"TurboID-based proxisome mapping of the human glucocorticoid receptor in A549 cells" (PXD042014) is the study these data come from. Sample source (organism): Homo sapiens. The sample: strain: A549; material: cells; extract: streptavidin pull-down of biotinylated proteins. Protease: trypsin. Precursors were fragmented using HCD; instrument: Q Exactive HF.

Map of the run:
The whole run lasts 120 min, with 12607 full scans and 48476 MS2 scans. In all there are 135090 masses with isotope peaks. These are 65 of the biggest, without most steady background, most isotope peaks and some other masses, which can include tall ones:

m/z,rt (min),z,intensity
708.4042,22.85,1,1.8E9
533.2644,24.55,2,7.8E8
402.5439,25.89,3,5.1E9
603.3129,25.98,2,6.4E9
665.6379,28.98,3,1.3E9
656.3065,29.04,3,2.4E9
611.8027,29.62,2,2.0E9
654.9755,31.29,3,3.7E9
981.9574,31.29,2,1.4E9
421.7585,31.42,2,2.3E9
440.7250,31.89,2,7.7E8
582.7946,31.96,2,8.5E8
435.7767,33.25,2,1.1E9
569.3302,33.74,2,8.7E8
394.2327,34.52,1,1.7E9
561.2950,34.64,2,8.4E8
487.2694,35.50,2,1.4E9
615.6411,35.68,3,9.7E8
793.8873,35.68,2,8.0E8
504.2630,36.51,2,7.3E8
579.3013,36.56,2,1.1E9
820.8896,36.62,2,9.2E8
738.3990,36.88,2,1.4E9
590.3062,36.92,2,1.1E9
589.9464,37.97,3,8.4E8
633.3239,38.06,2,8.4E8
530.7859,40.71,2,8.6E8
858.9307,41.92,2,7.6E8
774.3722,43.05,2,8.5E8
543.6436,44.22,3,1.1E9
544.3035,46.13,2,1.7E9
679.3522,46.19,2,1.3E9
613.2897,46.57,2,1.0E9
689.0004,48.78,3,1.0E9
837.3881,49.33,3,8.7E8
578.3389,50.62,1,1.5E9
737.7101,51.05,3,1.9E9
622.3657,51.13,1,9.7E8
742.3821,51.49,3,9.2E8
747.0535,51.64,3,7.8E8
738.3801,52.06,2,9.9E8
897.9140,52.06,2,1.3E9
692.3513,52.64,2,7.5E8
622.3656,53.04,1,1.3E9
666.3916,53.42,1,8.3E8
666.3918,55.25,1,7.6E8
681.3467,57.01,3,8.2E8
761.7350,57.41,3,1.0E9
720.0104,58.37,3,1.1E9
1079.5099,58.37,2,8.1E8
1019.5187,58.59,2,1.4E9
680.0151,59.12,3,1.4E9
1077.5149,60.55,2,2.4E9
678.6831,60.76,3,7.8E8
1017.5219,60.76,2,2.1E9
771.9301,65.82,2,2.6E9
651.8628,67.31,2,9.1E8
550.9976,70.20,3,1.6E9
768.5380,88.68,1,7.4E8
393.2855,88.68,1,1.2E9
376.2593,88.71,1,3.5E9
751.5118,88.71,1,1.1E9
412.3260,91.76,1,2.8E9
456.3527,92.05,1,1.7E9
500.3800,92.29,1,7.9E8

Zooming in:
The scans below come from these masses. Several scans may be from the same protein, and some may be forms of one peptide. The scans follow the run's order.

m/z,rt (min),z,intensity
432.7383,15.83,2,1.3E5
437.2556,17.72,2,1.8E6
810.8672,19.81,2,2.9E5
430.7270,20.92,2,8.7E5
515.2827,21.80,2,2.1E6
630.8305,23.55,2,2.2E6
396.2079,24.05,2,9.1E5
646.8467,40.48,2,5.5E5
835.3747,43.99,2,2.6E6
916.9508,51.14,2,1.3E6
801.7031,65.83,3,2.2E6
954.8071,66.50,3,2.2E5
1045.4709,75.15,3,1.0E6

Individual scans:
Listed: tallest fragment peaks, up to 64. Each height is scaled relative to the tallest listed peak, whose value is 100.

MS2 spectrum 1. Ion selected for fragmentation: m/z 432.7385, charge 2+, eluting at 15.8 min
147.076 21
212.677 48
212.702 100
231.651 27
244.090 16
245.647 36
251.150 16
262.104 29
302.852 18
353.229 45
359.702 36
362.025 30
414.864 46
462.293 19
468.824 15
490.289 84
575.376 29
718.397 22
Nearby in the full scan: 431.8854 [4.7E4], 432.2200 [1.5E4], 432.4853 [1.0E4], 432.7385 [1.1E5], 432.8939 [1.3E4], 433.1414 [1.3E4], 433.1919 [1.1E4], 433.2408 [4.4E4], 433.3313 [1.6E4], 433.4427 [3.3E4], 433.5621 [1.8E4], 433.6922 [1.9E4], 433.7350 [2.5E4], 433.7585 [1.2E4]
Fragment assignments:
  147.076 y1
  262.104 y2
  353.229 b3
  490.289 b4
  245.647 b4^2+
  718.397 b6
  359.702 b6^2+
  244.090 y2-H2O
  462.293 a4
  251.150 int(HL)
Leading candidate: RPVHLDQ [high, 95%]
From: 5'-3' exoribonuclease 2 (XRN2, Q9H0D6)

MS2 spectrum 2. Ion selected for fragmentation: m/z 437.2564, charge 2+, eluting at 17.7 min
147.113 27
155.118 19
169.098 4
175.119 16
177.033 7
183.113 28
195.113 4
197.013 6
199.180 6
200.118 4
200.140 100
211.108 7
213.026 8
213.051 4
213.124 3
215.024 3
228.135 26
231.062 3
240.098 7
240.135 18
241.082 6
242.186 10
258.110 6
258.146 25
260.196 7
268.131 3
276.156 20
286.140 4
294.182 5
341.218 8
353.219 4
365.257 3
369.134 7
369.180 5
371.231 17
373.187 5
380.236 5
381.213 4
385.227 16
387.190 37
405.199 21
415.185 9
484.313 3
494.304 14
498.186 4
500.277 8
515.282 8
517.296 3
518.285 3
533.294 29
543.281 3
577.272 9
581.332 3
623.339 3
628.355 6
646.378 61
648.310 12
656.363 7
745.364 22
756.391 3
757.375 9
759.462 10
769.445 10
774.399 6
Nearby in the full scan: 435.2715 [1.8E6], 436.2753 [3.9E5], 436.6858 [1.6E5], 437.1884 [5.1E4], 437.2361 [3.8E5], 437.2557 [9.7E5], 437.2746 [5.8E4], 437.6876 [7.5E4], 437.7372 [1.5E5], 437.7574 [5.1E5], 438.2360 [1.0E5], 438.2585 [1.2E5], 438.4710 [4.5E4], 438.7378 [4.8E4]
Fragment assignments:
  147.113 y1
  276.156 y2
  405.199 y3
  533.294 y4
  646.378 y5
  759.462 y6
  380.236 y6^2+
  228.135 b2
  341.218 b3
  258.146 y2-H2O
  387.190 y3-H2O
  515.282 y4-H2O
  371.231 y6-H2O^2+
  211.108 b2-NH3
  581.332 b5-NH3
  200.140 a2
  242.186 int(LK)
  484.313 int(LLKE)
Leading candidate: NLLKEEK [very high, 99%]
From: Isoleucine--tRNA ligase, mitochondrial (IARS2, Q9NSE4) (or a close relative)

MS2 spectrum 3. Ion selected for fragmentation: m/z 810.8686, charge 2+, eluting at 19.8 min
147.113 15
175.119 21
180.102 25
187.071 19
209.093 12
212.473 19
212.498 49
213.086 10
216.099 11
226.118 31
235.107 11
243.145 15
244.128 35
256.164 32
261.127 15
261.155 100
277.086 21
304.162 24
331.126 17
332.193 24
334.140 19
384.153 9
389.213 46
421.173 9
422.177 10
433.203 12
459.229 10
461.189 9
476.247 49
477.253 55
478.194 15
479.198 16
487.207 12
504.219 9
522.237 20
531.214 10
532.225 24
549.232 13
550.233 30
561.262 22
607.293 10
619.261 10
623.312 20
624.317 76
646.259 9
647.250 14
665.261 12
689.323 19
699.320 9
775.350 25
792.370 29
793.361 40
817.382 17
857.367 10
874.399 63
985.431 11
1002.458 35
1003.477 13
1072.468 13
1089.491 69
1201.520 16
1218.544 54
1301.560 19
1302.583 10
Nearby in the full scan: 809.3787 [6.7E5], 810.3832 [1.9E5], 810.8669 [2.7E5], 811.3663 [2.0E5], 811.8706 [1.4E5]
Fragment assignments:
  175.119 y1
  304.162 y2
  433.203 y3
  561.262 y4
  689.323 y5
  817.382 y6
  874.399 y7
  1002.458 y8
  1089.491 y9
  1218.544 y10
  775.350 y13^2+
  256.164 b3
  857.367 y7-NH3
  985.431 y8-NH3
  1072.468 y9-NH3
  1201.520 y10-NH3
Leading candidate: AALM[Oxidation]ESQGQQQEER [very high, 99%]
From: Nuclear mitotic apparatus protein 1 (NUMA1, Q14980)

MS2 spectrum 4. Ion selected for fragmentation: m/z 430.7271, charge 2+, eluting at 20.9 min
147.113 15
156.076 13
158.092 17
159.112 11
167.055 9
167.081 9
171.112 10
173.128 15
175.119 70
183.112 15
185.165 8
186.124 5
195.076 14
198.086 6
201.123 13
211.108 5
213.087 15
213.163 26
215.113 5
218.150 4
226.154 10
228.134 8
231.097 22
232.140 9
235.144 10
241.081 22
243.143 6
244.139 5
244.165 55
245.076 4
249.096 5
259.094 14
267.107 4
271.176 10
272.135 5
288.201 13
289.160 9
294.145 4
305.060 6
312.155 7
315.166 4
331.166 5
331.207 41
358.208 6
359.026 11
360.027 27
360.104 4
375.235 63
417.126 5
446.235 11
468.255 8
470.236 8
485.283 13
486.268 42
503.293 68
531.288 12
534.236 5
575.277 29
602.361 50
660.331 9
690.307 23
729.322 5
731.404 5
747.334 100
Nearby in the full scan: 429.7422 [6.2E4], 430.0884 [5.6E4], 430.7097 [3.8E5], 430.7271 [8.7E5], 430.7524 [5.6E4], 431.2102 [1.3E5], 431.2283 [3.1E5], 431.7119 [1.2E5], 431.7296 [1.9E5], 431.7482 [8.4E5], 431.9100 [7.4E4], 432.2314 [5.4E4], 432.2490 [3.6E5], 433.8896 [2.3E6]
Fragment assignments:
  175.119 y1
  288.201 y2
  375.235 y3
  503.293 y4
  602.361 y5
  731.404 y6
  259.094 b2
  158.092 y1-NH3
  271.176 y2-NH3
  358.208 y3-NH3
  485.283 y4-H2O
  486.268 y4-NH3
  243.143 y4-H2O^2+
  241.081 b2-H2O
  231.097 a2
  315.166 int(VQS)
Leading candidate: EEVQSLR [very high, 99%]
From: Nuclear mitotic apparatus protein 1 (NUMA1, Q14980)

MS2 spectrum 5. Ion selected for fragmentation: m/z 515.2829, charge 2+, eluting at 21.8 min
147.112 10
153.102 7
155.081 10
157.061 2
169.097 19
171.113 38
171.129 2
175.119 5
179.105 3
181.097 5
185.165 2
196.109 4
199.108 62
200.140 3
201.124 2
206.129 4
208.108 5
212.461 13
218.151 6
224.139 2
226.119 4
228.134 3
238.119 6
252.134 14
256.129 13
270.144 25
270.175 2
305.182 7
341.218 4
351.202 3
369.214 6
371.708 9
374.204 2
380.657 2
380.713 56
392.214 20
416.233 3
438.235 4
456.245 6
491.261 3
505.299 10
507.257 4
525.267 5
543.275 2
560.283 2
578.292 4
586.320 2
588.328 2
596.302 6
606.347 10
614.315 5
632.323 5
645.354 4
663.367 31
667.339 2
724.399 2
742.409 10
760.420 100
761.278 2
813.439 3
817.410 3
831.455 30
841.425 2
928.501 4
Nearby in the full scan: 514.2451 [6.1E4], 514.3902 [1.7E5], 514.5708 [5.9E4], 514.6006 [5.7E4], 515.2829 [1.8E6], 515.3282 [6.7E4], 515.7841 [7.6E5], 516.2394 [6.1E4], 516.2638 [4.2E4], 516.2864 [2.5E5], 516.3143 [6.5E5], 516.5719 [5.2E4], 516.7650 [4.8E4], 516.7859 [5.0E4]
Fragment assignments:
  147.112 y1
  505.299 y5
  606.347 y6
  663.367 y7
  760.420 y8
  380.713 y8^2+
  831.455 y9
  416.233 y9^2+
  928.501 y10
  199.108 b2
  270.144 b3
  525.267 b6
  596.302 b7
  588.328 y6-H2O
  645.354 y7-H2O
  742.409 y8-H2O
  371.708 y8-H2O^2+
  813.439 y9-H2O
  456.245 y10-NH3^2+
  181.097 b2-H2O
  252.134 b3-H2O
  507.257 b6-H2O
  578.292 b7-H2O
  171.113 a2
  155.081 int(PG)
  169.097 int(PA)
  226.119 int(APG)
  238.119 int(PGT-H2O)
  256.129 int(PGT)
Leading candidate: TPAPGTATSVK [very high, 99%]
From: Mucin-5AC (MUC5AC, P98088)

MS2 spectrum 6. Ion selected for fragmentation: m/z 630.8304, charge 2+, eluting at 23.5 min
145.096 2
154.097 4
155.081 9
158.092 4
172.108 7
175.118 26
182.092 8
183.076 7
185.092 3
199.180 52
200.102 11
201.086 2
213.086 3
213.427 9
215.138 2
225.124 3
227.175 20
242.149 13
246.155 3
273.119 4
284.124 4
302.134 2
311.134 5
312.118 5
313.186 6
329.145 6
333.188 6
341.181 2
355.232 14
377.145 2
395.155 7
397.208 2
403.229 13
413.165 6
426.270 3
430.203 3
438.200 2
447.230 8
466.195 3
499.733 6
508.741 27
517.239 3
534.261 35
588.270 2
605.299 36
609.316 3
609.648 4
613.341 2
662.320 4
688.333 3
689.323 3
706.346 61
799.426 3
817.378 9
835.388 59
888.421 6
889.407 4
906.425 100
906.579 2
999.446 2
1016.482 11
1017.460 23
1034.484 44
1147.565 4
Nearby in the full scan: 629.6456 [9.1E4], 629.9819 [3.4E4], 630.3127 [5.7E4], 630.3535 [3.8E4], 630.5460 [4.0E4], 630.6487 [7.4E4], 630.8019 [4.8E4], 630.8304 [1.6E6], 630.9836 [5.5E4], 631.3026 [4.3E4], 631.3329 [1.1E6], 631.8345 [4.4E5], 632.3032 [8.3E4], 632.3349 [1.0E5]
Fragment assignments:
  175.118 y1
  246.155 y2
  333.188 y3
  447.230 y4
  534.261 y5
  605.299 y6
  706.346 y7
  835.388 y8
  906.425 y9
  1034.484 y10
  1147.565 y11
  227.175 b2
  355.232 b3
  426.270 b4
  158.092 y1-NH3
  430.203 y4-NH3
  517.239 y5-NH3
  588.270 y6-NH3
  688.333 y7-H2O
  689.323 y7-NH3
  817.378 y8-H2O
  888.421 y9-H2O
  1016.482 y10-H2O
  1017.460 y10-NH3
  508.741 y10-H2O^2+
  199.180 a2
  172.108 int(QA-CO)
  183.076 int(AE-H2O)
  200.102 int(QA)
  201.086 int(AE)
  242.149 int(LQ)
  273.119 int(ASN)
  284.124 int(AET-H2O)
  302.134 int(AET)
  311.134 int(QAE-H2O)
  313.186 int(LQA)
  329.145 int(QAE)
Leading candidate: LLQAETASNSAR [very high, 99%]
From: Nuclear mitotic apparatus protein 1 (NUMA1, Q14980)

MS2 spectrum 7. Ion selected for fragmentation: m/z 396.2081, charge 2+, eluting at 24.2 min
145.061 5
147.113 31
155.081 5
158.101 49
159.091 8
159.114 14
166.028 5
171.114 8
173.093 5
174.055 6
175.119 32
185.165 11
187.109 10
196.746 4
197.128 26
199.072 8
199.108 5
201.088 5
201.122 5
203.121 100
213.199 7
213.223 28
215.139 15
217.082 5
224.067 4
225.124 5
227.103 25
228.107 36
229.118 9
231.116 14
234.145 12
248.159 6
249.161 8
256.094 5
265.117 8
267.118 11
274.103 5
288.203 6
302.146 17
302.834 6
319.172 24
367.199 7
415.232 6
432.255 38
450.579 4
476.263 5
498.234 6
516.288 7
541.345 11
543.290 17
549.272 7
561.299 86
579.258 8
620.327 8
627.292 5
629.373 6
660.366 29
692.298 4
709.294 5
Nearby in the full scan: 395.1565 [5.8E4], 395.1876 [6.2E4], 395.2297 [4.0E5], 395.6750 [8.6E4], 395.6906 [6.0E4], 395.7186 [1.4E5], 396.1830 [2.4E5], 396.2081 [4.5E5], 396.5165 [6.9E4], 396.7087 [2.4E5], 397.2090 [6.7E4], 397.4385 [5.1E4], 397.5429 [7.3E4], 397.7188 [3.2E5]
Fragment assignments:
  175.119 y1
  319.172 y3
  432.255 y4
  561.299 y5
  660.366 y6
  231.116 b2
  302.146 y3-NH3
  415.232 y4-NH3
  543.290 y5-H2O
  203.121 a2
  145.061 int(GS)
  171.114 int(IG)
  201.122 int(VE-CO)
  229.118 int(VE)
Leading candidate: MVEIGSR [very high, 99%]
From: Nucleolar transcription factor 1 (UBTF, P17480)

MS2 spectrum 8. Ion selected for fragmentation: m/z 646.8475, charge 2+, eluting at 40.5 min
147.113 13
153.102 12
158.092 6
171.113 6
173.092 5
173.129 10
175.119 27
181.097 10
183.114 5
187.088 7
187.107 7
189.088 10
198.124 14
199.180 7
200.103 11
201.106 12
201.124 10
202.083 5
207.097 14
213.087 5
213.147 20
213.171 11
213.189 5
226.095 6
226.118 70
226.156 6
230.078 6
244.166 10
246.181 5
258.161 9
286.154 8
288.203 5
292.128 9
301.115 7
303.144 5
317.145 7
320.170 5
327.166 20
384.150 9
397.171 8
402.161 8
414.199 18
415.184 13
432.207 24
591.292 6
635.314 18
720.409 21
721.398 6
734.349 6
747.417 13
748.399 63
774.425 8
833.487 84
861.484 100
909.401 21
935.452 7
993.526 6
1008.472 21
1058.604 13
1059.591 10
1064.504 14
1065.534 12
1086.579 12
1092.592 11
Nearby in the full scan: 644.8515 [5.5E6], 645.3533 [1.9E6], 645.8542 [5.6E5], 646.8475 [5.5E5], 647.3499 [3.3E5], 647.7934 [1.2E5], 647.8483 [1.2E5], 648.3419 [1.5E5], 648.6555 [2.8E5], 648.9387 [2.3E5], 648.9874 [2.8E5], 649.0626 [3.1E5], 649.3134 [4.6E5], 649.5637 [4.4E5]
Fragment assignments:
  207.097 y2
  432.207 y4
  320.170 b2
  635.314 b5
  748.399 b6
  861.484 b7
  1086.579 b9
  189.088 y2-H2O
  317.145 y3-H2O
  414.199 y4-H2O
  415.184 y4-NH3
  303.144 b2-NH3
  833.487 a7
  327.166 int(PQT)
Leading candidate: YRDTVLLPQTS [very high, 99%]
From: Isoleucine--tRNA ligase, mitochondrial (IARS2, Q9NSE4)

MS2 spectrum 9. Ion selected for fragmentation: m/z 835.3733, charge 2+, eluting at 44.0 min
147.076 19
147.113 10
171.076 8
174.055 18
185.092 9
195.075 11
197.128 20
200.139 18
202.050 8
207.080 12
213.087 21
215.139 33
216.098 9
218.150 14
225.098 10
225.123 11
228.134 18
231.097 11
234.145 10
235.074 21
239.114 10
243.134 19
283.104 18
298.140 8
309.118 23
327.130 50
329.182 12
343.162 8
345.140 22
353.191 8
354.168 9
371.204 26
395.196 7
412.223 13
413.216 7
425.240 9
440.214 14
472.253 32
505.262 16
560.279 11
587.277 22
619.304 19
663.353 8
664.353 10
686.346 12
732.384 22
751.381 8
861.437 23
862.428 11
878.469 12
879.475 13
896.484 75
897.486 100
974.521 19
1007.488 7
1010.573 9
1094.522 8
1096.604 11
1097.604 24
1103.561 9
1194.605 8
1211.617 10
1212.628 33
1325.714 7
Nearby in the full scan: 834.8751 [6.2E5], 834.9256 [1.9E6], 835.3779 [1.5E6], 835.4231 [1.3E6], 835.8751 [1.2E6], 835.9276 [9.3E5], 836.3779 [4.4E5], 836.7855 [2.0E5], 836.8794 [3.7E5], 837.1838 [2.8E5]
Fragment assignments:
  147.113 y1
  218.150 y2
  505.262 y5
  619.304 y6
  732.384 y7
  861.437 y8
  974.521 y9
  1103.561 y10
  235.074 b2
  200.139 y2-H2O
  329.182 y3-H2O
  171.076 b2-CH4SO
  207.080 a2
Leading candidate: M[Oxidation]SGGW[Dioxidation]ELELNGTEAK [high, 85%]; anything else [very low, 15%]
From: Complement component 1 Q subcomponent-binding protein, mitochondrial (C1QBP, Q07021)

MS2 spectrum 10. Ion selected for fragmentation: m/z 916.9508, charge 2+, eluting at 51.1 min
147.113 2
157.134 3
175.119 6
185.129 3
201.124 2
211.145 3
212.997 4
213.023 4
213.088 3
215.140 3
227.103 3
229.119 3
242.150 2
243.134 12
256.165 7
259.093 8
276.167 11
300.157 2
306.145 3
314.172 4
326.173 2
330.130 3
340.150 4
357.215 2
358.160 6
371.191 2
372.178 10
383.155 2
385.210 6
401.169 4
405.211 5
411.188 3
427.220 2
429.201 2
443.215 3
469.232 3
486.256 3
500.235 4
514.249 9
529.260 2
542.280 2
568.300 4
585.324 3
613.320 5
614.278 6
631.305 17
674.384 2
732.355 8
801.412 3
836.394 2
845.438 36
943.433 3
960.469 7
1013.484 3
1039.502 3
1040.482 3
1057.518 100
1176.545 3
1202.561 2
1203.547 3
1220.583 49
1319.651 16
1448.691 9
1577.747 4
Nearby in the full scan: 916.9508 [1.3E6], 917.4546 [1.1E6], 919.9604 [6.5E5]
Fragment assignments:
  175.119 y1
  276.167 y2
  405.211 y3
  631.305 y5
  732.355 y6
  845.438 y7
  960.469 y8
  1057.518 y9
  529.260 y9^2+
  1220.583 y10
  1319.651 y11
  1448.691 y12
  1577.747 y13
  256.165 b3
  385.210 b4
  514.249 b5
  613.320 b6
  614.278 y5-NH3
  943.433 y8-NH3
  1039.502 y9-H2O
  1040.482 y9-NH3
  1202.561 y10-H2O
  1203.547 y10-NH3
  357.215 a4
  486.256 a5
  585.324 a6
  157.134 int(AL-CO)
  185.129 int(AL)
  201.124 int(EV-CO)
  213.088 int(PD)
  215.140 int(LT)
  227.103 int(PE)
  229.119 int(EV)
  243.134 int(LE)
  259.093 int(EE)
  314.172 int(ALE)
  326.173 int(PDL)
  340.150 int(EEV-H2O)
  358.160 int(EEV)
  372.178 int(LEE)
  427.220 int(PDLT)
  443.215 int(ALEE)
Leading candidate: AALEEVYPDLTPEETR [very high, 99%]
From: 5'-3' exoribonuclease 2 (XRN2, Q9H0D6)

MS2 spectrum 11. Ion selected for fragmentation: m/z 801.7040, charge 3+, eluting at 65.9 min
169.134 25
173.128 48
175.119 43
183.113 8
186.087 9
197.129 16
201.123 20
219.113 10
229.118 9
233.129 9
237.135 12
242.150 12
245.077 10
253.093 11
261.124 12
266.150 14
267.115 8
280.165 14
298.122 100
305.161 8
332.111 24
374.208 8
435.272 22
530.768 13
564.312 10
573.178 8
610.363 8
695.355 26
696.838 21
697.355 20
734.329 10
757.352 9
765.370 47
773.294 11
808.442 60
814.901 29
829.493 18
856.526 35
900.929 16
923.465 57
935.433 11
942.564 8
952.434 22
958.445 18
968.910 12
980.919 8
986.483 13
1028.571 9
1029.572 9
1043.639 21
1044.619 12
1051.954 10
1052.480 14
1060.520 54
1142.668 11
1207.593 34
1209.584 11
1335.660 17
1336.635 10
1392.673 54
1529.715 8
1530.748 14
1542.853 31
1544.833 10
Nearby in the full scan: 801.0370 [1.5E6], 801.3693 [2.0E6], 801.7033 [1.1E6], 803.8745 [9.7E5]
Fragment assignments:
  175.119 y1
  435.272 y3
  564.312 y4
  695.355 y5
  808.442 y6
  923.465 y7
  1060.520 y8
  530.768 y8^2+
  1207.593 y9
  1335.660 y10
  1392.673 y11
  696.838 y11^2+
  1529.715 y12
  765.370 y12^2+
  814.901 y13^2+
  900.929 y15^2+
  952.434 y16^2+
  1052.480 y18^2+
  305.161 y2-NH3
  169.134 int(PV-CO)
  173.128 int(VT-CO)
  183.113 int(VT-H2O)
  186.087 int(GQ)
  197.129 int(PV)
  201.123 int(VT)
  229.118 int(DL)
  237.135 int(VH)
  253.093 int(HD)
Leading candidate: CPVTVCGDVHGQFHDLMELFR [very high, 99%]
From: Serine/threonine-protein phosphatase 2A catalytic subunit alpha isoform (PPP2CA, P67775) (or a close relative)

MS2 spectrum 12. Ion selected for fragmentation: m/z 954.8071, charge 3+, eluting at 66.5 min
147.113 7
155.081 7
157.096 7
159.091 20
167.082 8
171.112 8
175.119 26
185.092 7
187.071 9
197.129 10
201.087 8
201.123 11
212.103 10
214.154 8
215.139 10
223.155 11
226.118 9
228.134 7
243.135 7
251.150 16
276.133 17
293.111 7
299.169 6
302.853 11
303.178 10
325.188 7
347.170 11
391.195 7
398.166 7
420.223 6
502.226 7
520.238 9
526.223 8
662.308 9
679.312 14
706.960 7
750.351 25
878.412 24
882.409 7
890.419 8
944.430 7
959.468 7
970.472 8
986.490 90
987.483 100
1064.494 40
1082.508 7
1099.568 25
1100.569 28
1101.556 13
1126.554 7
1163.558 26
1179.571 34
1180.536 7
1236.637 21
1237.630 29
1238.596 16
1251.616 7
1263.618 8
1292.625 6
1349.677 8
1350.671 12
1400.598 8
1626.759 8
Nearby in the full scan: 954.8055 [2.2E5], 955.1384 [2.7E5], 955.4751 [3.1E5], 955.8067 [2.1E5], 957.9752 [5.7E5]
Fragment assignments:
  175.119 y1
  303.178 y2
  662.308 y5
  986.490 y8
  1099.568 y9
  1236.637 y10
  391.195 b3
  520.238 b4
  1400.598 b11
  1626.759 b13
  882.409 b14^2+
  987.483 b16^2+
  1163.558 y19-NH3^2+
  1349.677 y22-NH3^2+
  502.226 b4-H2O
  944.430 b8-NH3
  325.188 int(LPN)
  1100.569 y9 isotope
  1237.630 y10 isotope
Leading candidate: FN[Deamidated]KEQQNAFYEILHLPNLTEEQR [high, 90%]
From: Immunoglobulin G-binding protein A (spa, P38507, Staphylococcus aureus), a common contaminant

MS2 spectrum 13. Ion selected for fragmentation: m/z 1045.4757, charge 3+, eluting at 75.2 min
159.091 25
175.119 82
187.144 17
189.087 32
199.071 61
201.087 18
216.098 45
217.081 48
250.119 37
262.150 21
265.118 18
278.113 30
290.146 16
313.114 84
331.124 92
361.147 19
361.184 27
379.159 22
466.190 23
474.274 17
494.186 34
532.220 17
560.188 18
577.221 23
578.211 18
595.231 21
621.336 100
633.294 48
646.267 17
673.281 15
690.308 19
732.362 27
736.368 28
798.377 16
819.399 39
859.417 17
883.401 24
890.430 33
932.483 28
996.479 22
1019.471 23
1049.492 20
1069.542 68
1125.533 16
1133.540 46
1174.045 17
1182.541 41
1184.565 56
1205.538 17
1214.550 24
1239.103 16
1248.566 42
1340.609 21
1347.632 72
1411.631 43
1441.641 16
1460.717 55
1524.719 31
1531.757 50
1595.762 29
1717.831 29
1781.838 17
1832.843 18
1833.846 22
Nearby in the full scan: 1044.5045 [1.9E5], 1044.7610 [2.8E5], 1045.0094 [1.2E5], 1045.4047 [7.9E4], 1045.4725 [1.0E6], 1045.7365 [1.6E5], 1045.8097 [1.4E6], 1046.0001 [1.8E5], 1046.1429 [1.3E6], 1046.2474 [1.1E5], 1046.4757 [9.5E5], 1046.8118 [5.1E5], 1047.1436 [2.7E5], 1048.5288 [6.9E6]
Fragment assignments:
  175.119 y1
  290.146 y2
  361.184 y3
  474.274 y4
  621.336 y5
  736.368 y6
  883.401 y7
  996.479 y8
  1133.540 y9
  1248.566 y10
  1411.631 y11
  1524.719 y12
  1595.762 y13
  798.377 y13^2+
  1781.838 y14
  217.081 b2
  331.124 b3
  494.186 b4
  595.231 b5
  819.399 y7-CH4SO
  932.483 y8-CH4SO
  1069.542 y9-CH4SO
  1184.565 y10-CH4SO
  1347.632 y11-CH4SO
  1460.717 y12-CH4SO
  1531.757 y13-CH4SO
  1717.831 y14-CH4SO
  1205.538 y20-NH3^2+
  199.071 b2-H2O
  313.114 b3-H2O
  577.221 b5-H2O
  578.211 b5-NH3
  690.308 b6-H2O
  189.087 a2
  466.190 a4
  216.098 int(TN)
  250.119 int(NY-CO)
  265.118 int(YT)
  278.113 int(NY)
  361.147 int(TNY-H2O)
  379.159 int(TNY)
  159.091 Imm-W
Leading candidate: DTNYTLNTDSLDWALYDHLM[Oxidation]DFLADR [very high, 99%]
From: Complement component 1 Q subcomponent-binding protein, mitochondrial (C1QBP, Q07021)

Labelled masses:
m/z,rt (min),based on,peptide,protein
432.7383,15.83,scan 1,RPVHLDQ,XRN2
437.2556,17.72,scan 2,NLLKEEK,IARS2 (or a close relative)
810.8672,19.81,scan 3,AALM[Oxidation]ESQGQQQEER,NUMA1
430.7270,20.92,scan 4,EEVQSLR,NUMA1
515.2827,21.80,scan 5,TPAPGTATSVK,MUC5AC
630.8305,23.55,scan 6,LLQAETASNSAR,NUMA1
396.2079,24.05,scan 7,MVEIGSR,UBTF
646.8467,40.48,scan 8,YRDTVLLPQTS,IARS2
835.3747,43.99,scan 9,M[Oxidation]SGGW[Dioxidation]ELELNGTEAK,C1QBP
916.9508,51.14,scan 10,AALEEVYPDLTPEETR,XRN2
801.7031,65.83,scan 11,CPVTVCGDVHGQFHDLMELFR,PPP2CA (or a close relative)
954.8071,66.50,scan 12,FN[Deamidated]KEQQNAFYEILHLPNLTEEQR,"spa of Staphylococcus aureus, a contaminant"
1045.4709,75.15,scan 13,DTNYTLNTDSLDWALYDHLM[Oxidation]DFLADR,C1QBP

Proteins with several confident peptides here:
- Scans 1 and 10: 2 peptides of 5'-3' exoribonuclease 2 (XRN2, Q9H0D6). These scans cover residues 660-675 and 806-812 of its 950 residues.
- Scans 2 and 8: 2 peptides of Isoleucine--tRNA ligase, mitochondrial (IARS2, Q9NSE4). These scans cover residues 60-70 and 452-458 of its 1012 residues. 1 of the peptides could also come from a close relative.
- Scans 3, 4 and 6: 3 peptides of Nuclear mitotic apparatus protein 1 (NUMA1, Q14980). These scans cover residues 986-999, 1271-1282 and 1292-1298 of its 2115 residues.
- Scans 9 and 13: 2 peptides of Complement component 1 Q subcomponent-binding protein, mitochondrial (C1QBP, Q07021). These scans cover residues 105-119 and 221-246 of its 282 residues.